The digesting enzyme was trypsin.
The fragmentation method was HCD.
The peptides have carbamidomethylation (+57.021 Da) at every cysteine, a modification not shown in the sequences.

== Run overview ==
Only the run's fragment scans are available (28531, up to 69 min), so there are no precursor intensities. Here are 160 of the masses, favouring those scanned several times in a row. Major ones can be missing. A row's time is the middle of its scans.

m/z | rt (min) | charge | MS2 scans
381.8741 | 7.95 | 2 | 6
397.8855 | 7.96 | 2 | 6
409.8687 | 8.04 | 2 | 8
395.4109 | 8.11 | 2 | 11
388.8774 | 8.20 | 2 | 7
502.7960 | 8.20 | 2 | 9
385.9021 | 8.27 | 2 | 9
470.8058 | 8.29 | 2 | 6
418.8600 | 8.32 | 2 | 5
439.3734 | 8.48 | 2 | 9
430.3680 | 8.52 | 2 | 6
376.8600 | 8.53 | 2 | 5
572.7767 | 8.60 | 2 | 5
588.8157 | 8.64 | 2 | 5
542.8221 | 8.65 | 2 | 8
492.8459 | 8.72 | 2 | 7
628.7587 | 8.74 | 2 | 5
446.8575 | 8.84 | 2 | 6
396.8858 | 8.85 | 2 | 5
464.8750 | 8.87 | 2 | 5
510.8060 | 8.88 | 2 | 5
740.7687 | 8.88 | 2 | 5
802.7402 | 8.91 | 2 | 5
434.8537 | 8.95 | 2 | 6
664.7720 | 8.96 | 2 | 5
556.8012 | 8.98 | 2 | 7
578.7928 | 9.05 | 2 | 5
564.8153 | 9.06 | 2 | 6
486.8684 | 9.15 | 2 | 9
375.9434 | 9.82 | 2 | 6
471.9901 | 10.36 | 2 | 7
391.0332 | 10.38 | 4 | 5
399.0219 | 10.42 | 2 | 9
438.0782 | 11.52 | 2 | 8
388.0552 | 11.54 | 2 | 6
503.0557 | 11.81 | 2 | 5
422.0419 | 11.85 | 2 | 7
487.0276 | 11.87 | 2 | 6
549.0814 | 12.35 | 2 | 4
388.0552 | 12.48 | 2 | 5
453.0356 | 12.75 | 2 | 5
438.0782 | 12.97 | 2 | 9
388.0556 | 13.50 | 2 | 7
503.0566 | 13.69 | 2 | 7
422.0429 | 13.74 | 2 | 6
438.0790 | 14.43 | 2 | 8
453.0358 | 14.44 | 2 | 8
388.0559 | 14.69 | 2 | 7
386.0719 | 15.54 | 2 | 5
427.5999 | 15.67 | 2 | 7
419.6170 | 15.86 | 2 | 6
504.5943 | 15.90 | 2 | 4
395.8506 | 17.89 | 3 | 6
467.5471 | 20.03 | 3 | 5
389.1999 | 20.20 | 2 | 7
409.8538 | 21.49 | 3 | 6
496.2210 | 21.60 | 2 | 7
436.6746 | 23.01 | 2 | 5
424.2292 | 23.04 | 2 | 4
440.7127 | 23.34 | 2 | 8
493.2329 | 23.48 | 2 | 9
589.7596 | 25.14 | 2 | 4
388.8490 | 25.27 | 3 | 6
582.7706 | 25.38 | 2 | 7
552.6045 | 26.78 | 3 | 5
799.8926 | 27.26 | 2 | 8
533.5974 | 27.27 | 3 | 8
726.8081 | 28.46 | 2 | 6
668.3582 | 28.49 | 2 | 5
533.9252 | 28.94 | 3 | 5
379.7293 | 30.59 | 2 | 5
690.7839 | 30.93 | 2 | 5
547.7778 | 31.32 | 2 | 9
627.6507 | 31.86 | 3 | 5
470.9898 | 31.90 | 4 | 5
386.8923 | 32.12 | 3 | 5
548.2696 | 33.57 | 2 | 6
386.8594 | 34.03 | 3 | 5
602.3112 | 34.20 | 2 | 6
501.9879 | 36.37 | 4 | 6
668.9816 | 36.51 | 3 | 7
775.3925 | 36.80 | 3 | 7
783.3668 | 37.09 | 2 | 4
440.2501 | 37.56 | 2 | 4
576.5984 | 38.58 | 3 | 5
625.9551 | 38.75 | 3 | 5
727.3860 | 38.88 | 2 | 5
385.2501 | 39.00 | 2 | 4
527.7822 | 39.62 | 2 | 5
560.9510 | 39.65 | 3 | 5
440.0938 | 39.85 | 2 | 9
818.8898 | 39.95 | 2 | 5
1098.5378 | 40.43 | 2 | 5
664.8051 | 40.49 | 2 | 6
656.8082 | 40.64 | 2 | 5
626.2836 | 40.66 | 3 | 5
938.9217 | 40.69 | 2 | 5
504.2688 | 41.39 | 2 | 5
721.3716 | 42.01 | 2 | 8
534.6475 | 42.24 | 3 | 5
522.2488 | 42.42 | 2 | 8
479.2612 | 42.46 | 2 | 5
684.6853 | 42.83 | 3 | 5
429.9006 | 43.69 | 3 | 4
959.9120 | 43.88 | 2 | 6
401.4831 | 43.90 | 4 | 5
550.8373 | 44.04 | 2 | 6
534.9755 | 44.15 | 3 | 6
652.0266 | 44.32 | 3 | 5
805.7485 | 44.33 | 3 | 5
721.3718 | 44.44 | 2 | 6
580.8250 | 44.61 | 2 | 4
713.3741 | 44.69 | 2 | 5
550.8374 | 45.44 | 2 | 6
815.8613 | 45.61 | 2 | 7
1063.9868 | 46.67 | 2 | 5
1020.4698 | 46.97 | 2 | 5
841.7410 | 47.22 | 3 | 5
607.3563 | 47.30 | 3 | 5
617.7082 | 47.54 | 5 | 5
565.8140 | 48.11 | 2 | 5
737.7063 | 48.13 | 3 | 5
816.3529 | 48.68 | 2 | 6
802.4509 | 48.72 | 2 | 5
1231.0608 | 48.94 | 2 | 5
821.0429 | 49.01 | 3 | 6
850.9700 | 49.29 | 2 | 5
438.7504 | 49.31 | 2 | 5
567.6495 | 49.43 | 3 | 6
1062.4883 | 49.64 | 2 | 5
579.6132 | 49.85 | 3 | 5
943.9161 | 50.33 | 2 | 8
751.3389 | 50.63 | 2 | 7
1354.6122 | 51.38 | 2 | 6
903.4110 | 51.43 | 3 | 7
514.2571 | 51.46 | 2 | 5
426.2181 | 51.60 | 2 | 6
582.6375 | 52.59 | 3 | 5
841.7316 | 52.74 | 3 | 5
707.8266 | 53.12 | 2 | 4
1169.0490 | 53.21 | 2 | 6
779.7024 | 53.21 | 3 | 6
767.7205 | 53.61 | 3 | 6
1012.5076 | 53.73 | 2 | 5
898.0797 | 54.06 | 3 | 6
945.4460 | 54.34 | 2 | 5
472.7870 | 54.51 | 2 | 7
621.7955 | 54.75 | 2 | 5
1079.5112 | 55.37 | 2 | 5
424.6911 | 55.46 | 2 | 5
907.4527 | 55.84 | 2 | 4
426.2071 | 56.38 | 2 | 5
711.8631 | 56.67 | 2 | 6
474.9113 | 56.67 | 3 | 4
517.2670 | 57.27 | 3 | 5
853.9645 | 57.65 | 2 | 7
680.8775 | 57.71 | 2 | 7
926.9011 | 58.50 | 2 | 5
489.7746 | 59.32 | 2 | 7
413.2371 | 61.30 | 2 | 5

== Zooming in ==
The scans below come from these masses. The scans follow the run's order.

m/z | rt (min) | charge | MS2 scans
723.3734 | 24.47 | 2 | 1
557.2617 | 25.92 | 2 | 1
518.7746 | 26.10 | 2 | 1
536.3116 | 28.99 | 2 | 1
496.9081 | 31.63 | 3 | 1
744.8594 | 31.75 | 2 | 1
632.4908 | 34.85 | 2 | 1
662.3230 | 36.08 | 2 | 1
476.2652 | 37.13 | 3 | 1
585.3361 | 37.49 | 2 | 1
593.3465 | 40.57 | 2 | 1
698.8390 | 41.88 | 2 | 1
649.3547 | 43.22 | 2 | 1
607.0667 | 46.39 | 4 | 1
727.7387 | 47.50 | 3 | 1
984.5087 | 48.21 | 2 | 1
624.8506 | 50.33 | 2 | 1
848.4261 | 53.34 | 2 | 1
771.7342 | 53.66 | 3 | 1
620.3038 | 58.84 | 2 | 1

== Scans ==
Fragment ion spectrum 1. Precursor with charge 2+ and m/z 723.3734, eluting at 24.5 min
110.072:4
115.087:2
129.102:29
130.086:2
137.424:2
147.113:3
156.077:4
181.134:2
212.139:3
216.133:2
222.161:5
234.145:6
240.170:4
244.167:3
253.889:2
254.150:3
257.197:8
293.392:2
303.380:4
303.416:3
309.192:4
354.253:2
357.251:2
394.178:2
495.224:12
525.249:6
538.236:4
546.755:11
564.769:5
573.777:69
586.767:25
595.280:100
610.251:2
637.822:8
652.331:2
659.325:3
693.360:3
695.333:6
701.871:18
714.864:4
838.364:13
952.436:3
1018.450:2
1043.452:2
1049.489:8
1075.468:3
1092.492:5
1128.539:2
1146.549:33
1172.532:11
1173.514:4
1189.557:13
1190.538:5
Peak assignments:
y10++ 595.28
y1-H2O 129.10
y10-NH3++ 586.77
y7 838.36
y10 1189.56
y4 495.22
y10-NH3 1172.53
y9++ 546.76
b2 257.20
int PPR(cit)VED 695.33
y2 234.15
y9 1092.49
parent-NH3++ 714.86
y9-NH3++ 538.24
b2-NH3 240.17
y11++ 659.33
y1 147.11
y9-NH3 1075.47
y5 610.25
y2-H2O 216.13
y3 394.18
b3 354.25
y1-NH3 130.09
Proposed peptide: KKPPR(cit)VEDTCSK
Posterior probability: 85%

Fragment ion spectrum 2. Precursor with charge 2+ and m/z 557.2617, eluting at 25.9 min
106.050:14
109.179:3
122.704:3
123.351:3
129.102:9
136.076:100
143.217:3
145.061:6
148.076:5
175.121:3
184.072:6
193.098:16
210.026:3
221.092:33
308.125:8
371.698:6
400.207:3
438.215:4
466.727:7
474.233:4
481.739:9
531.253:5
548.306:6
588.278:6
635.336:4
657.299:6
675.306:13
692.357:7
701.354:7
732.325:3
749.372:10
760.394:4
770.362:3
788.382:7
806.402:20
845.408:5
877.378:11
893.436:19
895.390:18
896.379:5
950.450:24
Peak assignments:
Y immonium 136.08
b2 221.09
y12 950.45
y10 806.40
y11 893.44
b11 895.39
a2 193.10
y1 106.05
b11-H2O 877.38
y9 749.37
b3 308.13
y10-H2O 788.38
y12-H2O++ 466.73
y8 692.36
int GS 145.06
y6 548.31
y7 635.34
y11-H2O++ 438.22
Proposed peptide: YGSGGGSKGGSIS
Posterior probability: 99%

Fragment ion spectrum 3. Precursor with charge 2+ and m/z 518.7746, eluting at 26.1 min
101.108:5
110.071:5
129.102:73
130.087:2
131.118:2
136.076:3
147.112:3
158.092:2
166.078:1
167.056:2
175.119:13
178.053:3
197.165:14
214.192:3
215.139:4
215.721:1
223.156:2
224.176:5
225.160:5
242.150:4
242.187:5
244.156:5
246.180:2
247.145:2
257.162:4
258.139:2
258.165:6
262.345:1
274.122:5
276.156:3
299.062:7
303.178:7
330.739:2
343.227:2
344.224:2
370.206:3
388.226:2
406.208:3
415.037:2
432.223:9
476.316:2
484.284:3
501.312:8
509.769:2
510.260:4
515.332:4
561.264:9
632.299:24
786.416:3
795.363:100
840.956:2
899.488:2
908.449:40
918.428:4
Peak assignments:
y7 795.36
y8 908.45
y6 632.30
y1 175.12
y5 561.26
y4 432.22
y3 303.18
b2-H2O 224.18
b2 242.19
b2-NH3 225.16
a1 101.11
parent-NH3++ 510.26
a2 214.19
Y immonium 136.08
b3-NH3 388.23
y1-NH3 158.09
parent-H2O++ 509.77
Proposed peptide: KIYAEEGAR
Posterior probability: 99%

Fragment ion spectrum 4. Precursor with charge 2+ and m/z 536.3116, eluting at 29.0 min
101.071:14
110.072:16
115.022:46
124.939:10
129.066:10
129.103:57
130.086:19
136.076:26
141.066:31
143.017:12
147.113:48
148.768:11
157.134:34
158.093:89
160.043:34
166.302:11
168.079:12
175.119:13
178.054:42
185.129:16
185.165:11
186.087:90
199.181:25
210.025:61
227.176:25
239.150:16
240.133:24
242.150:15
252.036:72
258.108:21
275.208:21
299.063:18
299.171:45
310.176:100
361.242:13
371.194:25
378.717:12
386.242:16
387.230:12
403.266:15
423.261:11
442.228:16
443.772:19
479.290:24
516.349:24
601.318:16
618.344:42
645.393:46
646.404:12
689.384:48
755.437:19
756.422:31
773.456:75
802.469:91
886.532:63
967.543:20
Peak assignments:
b2 186.09
a2 158.09
y6 773.46
y7 886.53
y1-H2O 129.10
y1 147.11
y5 645.39
b3 299.17
y6-NH3 756.42
int IQE 371.19
y8++ 479.29
y4 516.35
y2 275.21
y6-H2O 755.44
y7++ 443.77
y1-NH3 130.09
int AIQE 442.23
y3-NH3 386.24
y3 403.27
Q immonium 101.07
y6-NH3++ 378.72
y6++ 387.23
b2-H2O 168.08
Proposed peptide: NAIQEIQKK
Posterior probability: 99%

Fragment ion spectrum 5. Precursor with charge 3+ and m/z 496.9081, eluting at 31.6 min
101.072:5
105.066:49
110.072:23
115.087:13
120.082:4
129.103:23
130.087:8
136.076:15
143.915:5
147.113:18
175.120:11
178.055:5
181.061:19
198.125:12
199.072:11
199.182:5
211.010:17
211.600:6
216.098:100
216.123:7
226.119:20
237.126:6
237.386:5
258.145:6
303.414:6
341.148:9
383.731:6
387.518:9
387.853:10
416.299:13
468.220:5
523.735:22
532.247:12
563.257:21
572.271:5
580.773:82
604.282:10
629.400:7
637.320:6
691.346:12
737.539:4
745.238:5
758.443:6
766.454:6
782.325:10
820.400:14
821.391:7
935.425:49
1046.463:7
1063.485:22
Peak assignments:
b2 216.10
y9++ 580.77
y7 935.43
y8-NH3++ 523.74
y8 1063.49
int PQ 226.12
y6 820.40
y3 416.30
y8++ 532.25
int PQ-CO 198.13
b2-NH3 199.07
y1 175.12
y9+++ 13C 387.85
int PQD 341.15
y9+++ 387.52
y8-NH3 1046.46
y10++ 637.32
y7++ 468.22
Q immonium 101.07
Proposed peptide: SQLPQDECDKLR
Posterior probability: 99%

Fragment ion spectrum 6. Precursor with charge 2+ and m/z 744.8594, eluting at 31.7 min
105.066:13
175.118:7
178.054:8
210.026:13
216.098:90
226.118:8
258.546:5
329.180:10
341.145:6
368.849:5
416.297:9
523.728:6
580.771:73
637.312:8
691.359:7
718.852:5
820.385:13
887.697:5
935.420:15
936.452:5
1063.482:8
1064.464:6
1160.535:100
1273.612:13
Same neutral mass as scan 5, at another charge and at about the same time. Shared peaks include scan 5's b2, y1, y3, y6, y7, y8, y9++ and y10++.
Peak assignments:
y9 1160.54
b2 216.10
y9++ 580.77
y7 935.42
y10 1273.61
y6 820.39
b3 329.18
y3 416.30
y10++ 637.31
int PQ 226.12
y8 1063.48
y5 691.36
y1 175.12
int PQD 341.15
y8-NH3++ 523.73
Proposed peptide: SQLPQDECDKLR
Posterior probability: 99%

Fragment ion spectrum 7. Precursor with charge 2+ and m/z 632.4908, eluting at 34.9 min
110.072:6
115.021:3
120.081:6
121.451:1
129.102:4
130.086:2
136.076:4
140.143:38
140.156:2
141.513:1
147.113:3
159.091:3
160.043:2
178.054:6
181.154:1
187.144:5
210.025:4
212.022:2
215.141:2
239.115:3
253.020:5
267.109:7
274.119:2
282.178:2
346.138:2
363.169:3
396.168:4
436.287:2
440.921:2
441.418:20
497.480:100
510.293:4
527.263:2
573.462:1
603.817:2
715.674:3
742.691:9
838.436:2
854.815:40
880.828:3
Peak assignments: none made
Proposed peptide: none found

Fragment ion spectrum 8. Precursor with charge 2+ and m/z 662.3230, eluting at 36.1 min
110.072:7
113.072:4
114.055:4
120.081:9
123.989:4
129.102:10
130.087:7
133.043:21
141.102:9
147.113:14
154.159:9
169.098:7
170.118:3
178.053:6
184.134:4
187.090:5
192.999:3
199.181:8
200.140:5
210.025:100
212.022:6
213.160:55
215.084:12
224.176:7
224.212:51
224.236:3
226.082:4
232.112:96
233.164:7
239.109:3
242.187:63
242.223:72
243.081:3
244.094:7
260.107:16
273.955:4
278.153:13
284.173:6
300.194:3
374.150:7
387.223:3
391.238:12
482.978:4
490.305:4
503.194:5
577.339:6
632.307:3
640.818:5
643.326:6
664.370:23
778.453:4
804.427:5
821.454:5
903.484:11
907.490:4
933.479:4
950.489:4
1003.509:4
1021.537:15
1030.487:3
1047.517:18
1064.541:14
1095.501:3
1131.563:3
Peak assignments:
a2 232.11
y6 664.37
a1 133.04
y9-NH3 1047.52
b2 260.11
y1 147.11
y9 1064.54
y2 278.15
y3 391.24
y1-H2O 129.10
b3 374.15
y1-NH3 130.09
y5 577.34
y7 821.45
y7-NH3 804.43
b4 503.19
y8-NH3 933.48
y8 950.49
y4 490.31
int SVL 300.19
int SSVL 387.22
Proposed peptide: CVNER(cit)SSVLMK
Posterior probability: 90%

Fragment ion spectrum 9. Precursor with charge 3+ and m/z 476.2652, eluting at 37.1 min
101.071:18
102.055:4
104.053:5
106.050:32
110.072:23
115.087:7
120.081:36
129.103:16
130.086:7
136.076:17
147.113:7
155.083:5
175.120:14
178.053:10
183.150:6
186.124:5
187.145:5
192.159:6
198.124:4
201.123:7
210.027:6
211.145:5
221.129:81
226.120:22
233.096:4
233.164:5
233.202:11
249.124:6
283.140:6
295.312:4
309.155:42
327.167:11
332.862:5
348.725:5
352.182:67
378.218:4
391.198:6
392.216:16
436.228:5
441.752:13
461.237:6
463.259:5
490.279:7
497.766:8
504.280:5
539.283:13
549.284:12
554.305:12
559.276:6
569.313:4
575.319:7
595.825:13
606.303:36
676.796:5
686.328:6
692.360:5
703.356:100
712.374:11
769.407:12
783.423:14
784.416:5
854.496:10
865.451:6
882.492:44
Peak assignments:
b8 882.49
int PQT-H2O 309.16
y1 106.05
H immonium 110.07
Q immonium 101.07
b7++ 392.22
b7 783.42
b8++ 441.75
b11-H2O++ 595.83
b10++ 554.31
int PQT 327.17
a8 854.50
b5 575.32
b9++ 490.28
y2-H2O 201.12
a2 183.15
b8-NH3 865.45
b2 211.15
int LHNA 436.23
Proposed peptide: LPLHNAHVPQTLS
Posterior probability: 99%

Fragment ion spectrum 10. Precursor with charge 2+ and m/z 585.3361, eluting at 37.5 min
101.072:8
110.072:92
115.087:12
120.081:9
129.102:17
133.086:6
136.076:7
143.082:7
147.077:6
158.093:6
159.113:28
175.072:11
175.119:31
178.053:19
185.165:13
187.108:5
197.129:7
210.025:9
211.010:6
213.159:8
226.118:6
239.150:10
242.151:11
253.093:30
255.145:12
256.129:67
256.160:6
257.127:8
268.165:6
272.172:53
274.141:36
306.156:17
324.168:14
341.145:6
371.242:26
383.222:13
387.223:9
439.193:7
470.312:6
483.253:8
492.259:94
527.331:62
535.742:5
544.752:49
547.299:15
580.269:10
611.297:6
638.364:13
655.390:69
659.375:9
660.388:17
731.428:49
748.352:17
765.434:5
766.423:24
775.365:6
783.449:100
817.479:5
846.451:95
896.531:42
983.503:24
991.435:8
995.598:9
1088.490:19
Peak assignments:
y7 783.45
y6 655.39
b3-H2O 256.13
y5 527.33
y2 272.17
y8 896.53
b3 274.14
y1 175.12
y3 371.24
y7-NH3 766.42
y6-NH3 638.36
int VI-CO 185.17
y2-NH3 255.15
int IQ 242.15
b2 175.07
y9 995.60
b4 387.22
Q immonium 101.07
int VI 213.16
int VP 197.13
y4 470.31
a2 147.08
y1-NH3 158.09
Proposed peptide: SSVIQQGVVPR
Posterior probability: 99%
Another precursor seems to contribute: SVHDALCIVR, charge 2, m/z 585.31; its peaks: b2 187.11, b3 324.17, b4 439.19, y4 547.30, y5 660.39, y6 731.43, y7 846.45

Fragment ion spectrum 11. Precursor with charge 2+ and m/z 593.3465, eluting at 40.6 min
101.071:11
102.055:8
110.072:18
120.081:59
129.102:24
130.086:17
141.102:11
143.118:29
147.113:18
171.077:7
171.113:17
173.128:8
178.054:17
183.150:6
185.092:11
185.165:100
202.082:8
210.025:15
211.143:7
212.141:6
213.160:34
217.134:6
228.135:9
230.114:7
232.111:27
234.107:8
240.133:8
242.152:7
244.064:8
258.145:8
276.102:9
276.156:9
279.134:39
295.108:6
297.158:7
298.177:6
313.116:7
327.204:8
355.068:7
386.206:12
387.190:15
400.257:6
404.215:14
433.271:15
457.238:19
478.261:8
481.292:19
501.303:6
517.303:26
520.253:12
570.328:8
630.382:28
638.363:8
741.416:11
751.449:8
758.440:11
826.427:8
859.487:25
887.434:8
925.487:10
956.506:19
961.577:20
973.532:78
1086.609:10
Peak assignments:
a2 185.17
y8 973.53
b2 213.16
y5 630.38
y4 517.30
y7 859.49
y1-H2O 129.10
y8-NH3 956.51
int INTQ 457.24
y1 147.11
y1-NH3 130.09
y3-NH3 387.19
y3 404.22
y3-H2O 386.21
y6-NH3 741.42
Q immonium 101.07
y6 758.44
y9 1086.61
y2 276.16
int IN 228.14
E immonium 102.06
b3 327.20
y2-H2O 258.15
y8-H2O++ 478.26
int QL 242.15
int TQ 230.11
Proposed peptide: VINTQLLQEK
Posterior probability: 99%

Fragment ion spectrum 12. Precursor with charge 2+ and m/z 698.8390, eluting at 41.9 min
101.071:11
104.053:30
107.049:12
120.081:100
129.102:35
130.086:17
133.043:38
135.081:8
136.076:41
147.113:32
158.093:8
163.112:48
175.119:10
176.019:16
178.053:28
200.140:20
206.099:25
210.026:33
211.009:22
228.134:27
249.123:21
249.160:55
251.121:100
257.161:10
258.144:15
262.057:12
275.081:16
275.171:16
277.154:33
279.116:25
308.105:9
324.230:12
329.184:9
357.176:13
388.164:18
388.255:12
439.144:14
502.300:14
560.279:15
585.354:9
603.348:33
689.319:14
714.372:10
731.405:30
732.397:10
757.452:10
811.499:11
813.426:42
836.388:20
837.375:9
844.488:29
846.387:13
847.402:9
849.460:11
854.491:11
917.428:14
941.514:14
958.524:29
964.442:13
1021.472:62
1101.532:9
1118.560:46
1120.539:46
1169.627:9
Peak assignments:
F immonium 120.08
a2 251.12
y9 1118.56
C(cam) immonium 133.04
y1-H2O 129.10
y5 603.35
y1 147.11
y6 731.41
M immonium 104.05
y7 844.49
y8 958.52
b2 279.12
int CNL 388.16
y1-NH3 130.09
y2 275.17
y2-NH3 258.14
y4 502.30
b3 439.14
y3 388.26
Q immonium 101.07
y2-H2O 257.16
y6-NH3 714.37
y9-NH3 1101.53
int TNL 329.18
Proposed peptide: MFCNLQTNLQK
Posterior probability: 99%

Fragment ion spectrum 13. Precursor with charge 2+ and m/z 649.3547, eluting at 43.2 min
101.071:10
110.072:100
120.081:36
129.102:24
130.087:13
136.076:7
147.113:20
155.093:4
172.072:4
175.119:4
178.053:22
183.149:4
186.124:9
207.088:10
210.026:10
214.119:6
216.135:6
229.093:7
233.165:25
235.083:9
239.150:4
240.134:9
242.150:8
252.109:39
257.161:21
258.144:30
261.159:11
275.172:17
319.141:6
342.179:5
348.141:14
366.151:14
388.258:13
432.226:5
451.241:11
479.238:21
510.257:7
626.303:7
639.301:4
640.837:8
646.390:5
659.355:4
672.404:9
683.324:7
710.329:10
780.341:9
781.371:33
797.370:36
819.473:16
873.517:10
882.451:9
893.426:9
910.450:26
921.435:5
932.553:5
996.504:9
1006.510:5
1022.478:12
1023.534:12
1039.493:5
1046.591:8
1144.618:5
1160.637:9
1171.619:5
Peak assignments:
H immonium 110.07
b2 252.11
b7 797.37
F immonium 120.08
y2-NH3 258.14
b8 910.45
int IF-CO 233.17
y1-H2O 129.10
b4 479.24
y2-H2O 257.16
y1 147.11
y2 275.17
y7 819.47
b3 366.15
b3-H2O 348.14
y1-NH3 130.09
y3 388.26
b9 1023.53
a4 451.24
int IF 261.16
Q immonium 101.07
y10 1160.64
b8-NH3 893.43
b2-NH3 235.08
b7-NH3 780.34
y6 672.40
int LQ 242.15
y9 1046.59
parent-NH3++ 640.84
b5 626.30
b6 683.32
int NN 229.09
int FGN 319.14
y8 932.55
int NIFG 432.23
int NNI 342.18
b9-NH3 1006.51
int GN 172.07
Proposed peptide: HNNIFGNILQK
Posterior probability: 99%

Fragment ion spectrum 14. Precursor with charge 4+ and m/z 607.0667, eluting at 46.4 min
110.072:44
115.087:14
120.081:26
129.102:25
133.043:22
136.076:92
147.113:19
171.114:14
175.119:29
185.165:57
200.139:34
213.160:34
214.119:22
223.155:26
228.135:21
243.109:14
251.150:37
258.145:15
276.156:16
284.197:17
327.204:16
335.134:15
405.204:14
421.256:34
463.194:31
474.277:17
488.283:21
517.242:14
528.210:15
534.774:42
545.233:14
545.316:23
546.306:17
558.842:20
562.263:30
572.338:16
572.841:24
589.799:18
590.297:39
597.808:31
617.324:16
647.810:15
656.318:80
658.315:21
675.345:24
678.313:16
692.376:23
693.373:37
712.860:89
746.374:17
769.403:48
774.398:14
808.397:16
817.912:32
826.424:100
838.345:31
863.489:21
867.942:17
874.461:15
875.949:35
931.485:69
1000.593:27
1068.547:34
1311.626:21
Peak assignments:
y14++ 826.42
Y immonium 136.08
y12++ 712.86
y11++ 656.32
y8 931.49
int VL-CO 185.17
y13++ 769.40
H immonium 110.07
y9++ 534.77
y10-NH3++ 590.30
y15++ 875.95
int QV-CO 200.14
int VL 213.16
y9 1068.55
y14-NH3++ 817.91
b4 463.19
b5 562.26
y1 175.12
b6 675.35
int VN 214.12
y11 1311.63
int QV 228.14
b6-NH3 658.32
y4 488.28
y10-H2O++ 589.80
y6 746.37
int LVN 327.20
y5 617.32
y11-NH3++ 647.81
b3 335.13
y7 874.46
int KE 258.15
int NQ 243.11
b5-NH3 545.23
Proposed peptide: YGNQVLVNLIDQHGKEEALER
Posterior probability: 99%

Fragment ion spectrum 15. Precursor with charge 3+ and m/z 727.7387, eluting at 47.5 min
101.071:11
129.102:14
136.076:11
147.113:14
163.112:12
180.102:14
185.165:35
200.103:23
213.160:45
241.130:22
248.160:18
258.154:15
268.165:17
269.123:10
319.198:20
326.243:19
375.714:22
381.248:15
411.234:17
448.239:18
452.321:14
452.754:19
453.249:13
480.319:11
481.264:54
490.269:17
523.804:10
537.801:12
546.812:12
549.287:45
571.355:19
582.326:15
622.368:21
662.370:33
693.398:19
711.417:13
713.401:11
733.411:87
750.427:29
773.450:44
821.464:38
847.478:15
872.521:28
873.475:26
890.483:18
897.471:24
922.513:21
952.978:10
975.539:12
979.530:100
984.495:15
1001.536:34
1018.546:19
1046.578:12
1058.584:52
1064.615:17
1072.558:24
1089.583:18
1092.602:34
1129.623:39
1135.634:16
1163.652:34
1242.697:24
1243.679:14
Peak assignments:
b11 979.53
y7 733.41
b11-H2O++ 481.26
y5 549.29
b9 821.46
y9-NH3 1001.54
b12 1092.60
b13 1163.65
y6 662.37
b8 750.43
y8-NH3 873.48
y10-NH3 1072.56
int AQ 200.10
b2-NH3 241.13
b8++ 375.71
b10 922.51
b6 622.37
y3 319.20
b10-H2O++ 452.75
y9 1018.55
b7 693.40
y8 890.48
y2 248.16
y4 448.24
y10 1089.58
int PVA 268.17
b11++ 490.27
a12 1064.62
b9++ 411.23
b2 258.15
b13++ 582.33
y1 147.11
y1-H2O 129.10
b10-NH3++ 453.25
b12-H2O++ 537.80
b12++ 546.81
Q immonium 101.07
Proposed peptide: TRPPVAAGATGLAQR(cit)ALTEATK
Posterior probability: 90%

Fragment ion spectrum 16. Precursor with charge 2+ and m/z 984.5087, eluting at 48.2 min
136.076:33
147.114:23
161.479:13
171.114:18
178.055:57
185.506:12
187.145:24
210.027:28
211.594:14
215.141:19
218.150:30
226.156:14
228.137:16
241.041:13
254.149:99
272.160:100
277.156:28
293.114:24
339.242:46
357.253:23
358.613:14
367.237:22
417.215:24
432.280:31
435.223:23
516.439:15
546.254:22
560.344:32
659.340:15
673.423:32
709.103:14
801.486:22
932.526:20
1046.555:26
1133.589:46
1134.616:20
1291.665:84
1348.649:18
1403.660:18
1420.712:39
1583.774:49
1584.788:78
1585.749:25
Peak assignments:
b3 272.16
b3-H2O 254.15
y12 1291.67
y14 13C 1584.79
y14 1583.77
y10 1133.59
y13 1420.71
Y immonium 136.08
y5 560.34
y6 673.42
y4 432.28
y2 218.15
int IY 277.16
y9 1046.56
int TI-CO 187.15
int YE 293.11
int GTIY 435.22
y1 147.11
y7 801.49
b4-H2O 367.24
y8 932.53
int TI 215.14
y13-NH3 1403.66
b2 171.11
b6-H2O 659.34
Proposed peptide: IGTIYEGTSNMQLQTIAK
Posterior probability: 99%

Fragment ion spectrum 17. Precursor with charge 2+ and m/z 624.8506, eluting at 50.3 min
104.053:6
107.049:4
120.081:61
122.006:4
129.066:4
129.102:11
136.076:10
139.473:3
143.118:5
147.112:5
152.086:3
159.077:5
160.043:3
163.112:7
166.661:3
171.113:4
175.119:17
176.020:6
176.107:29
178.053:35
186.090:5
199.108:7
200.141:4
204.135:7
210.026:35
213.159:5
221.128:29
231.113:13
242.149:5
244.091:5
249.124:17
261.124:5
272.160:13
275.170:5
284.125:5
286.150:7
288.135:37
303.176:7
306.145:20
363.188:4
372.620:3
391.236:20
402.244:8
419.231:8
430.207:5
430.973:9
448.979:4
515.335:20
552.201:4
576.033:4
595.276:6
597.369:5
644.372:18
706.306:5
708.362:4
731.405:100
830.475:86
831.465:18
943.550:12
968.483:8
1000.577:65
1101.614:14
Peak assignments:
y6 731.41
y7 830.48
y9 1000.58
F immonium 120.08
b3-H2O 288.14
a2 221.13
a4 391.24
b3 306.15
y4 515.34
y5 644.37
y1 175.12
b2 249.12
y10 1101.61
b2-H2O 231.11
int TGL 272.16
y8 943.55
b4 419.23
y3 402.24
y2 303.18
y2-NH3 286.15
int LV 213.16
int TG 159.08
int GL-CO 143.12
int GL 171.11
Proposed peptide: FTGLVSEIVQR
Posterior probability: 99%

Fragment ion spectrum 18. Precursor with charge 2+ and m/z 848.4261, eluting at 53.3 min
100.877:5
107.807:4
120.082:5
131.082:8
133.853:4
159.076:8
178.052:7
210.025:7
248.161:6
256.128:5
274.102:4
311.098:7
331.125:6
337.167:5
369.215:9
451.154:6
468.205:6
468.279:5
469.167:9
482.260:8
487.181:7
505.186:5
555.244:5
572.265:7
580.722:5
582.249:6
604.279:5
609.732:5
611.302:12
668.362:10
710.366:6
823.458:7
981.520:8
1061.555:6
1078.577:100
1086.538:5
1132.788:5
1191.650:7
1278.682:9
Peak assignments:
y10 1078.58
y5 611.30
int LPSA 369.22
y12 1278.68
a2 131.08
y4 482.26
y9 981.52
b2 159.08
y11 1191.65
y7 823.46
b6-H2O 487.18
y10-NH3 1061.56
b4 331.13
y2 248.16
y6 710.37
int PSA 256.13
int PSALV 468.28
b6 505.19
b3 274.10
Proposed peptide: SADGSSLPSALVEAYTK
Posterior probability: 99%

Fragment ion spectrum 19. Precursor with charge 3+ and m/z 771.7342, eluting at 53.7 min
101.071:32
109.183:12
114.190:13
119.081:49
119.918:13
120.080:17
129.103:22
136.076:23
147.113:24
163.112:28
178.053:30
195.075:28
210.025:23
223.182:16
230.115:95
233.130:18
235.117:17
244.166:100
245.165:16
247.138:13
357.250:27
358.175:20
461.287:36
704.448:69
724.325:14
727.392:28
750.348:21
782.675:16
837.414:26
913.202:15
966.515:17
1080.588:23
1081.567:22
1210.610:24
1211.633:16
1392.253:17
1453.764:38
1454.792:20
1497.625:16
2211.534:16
Peak assignments:
y2 244.17
b2 230.12
y6 704.45
int PHII 461.29
Q immonium 101.07
y12++ 727.39
y3 357.25
y1 147.11
y9 1080.59
Y immonium 136.08
y1-H2O 129.10
int PYLNFD 750.35
b3 358.18
F immonium 120.08
int PH 235.12
Proposed peptide: TQQAGSSLSPYLNFDPHIIPK
Posterior probability: 90%

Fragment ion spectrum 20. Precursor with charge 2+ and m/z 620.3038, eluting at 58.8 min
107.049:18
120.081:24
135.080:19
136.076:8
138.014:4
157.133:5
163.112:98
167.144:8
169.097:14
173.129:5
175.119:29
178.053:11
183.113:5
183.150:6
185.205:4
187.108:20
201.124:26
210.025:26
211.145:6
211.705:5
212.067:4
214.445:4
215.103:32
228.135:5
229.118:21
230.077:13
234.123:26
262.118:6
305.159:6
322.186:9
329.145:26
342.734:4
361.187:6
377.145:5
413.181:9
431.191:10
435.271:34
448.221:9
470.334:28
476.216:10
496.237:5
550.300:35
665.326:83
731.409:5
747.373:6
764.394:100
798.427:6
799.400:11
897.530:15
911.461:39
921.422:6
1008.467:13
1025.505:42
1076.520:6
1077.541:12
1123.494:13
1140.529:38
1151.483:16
Peak assignments:
y6 764.39
y5 665.33
y8 1025.51
y7 911.46
y9 1140.53
y4 550.30
y3 435.27
b2 215.10
y1 175.12
int DL-CO 201.12
int NF-CO 234.12
b3 329.15
F immonium 120.08
int DL 229.12
a2 187.11
y9-NH3 1123.49
int DN 230.08
b4 476.22
y2 322.19
a4 448.22
y6-NH3 747.37
int NFV 361.19
y2-NH3 305.16
int NF 262.12
int DNF 377.15
Proposed peptide: VDNFVDDLFR
Posterior probability: 99%

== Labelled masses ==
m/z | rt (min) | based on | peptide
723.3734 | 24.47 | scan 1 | KKPPR(cit)VEDTCSK
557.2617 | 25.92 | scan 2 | YGSGGGSKGGSIS
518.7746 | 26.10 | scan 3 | KIYAEEGAR
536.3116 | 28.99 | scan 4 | NAIQEIQKK
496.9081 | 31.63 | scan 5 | SQLPQDECDKLR
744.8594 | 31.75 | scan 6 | SQLPQDECDKLR
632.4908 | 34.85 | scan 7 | not assigned
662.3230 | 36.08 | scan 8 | CVNER(cit)SSVLMK
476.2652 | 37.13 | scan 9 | LPLHNAHVPQTLS
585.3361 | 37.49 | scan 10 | SSVIQQGVVPR
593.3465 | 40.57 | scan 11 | VINTQLLQEK
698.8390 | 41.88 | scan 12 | MFCNLQTNLQK
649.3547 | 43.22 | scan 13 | HNNIFGNILQK
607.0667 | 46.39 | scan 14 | YGNQVLVNLIDQHGKEEALER
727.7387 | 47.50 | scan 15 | TRPPVAAGATGLAQR(cit)ALTEATK
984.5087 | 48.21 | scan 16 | IGTIYEGTSNMQLQTIAK
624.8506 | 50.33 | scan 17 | FTGLVSEIVQR
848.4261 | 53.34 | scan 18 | SADGSSLPSALVEAYTK
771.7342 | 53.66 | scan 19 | TQQAGSSLSPYLNFDPHIIPK
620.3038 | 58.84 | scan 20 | VDNFVDDLFR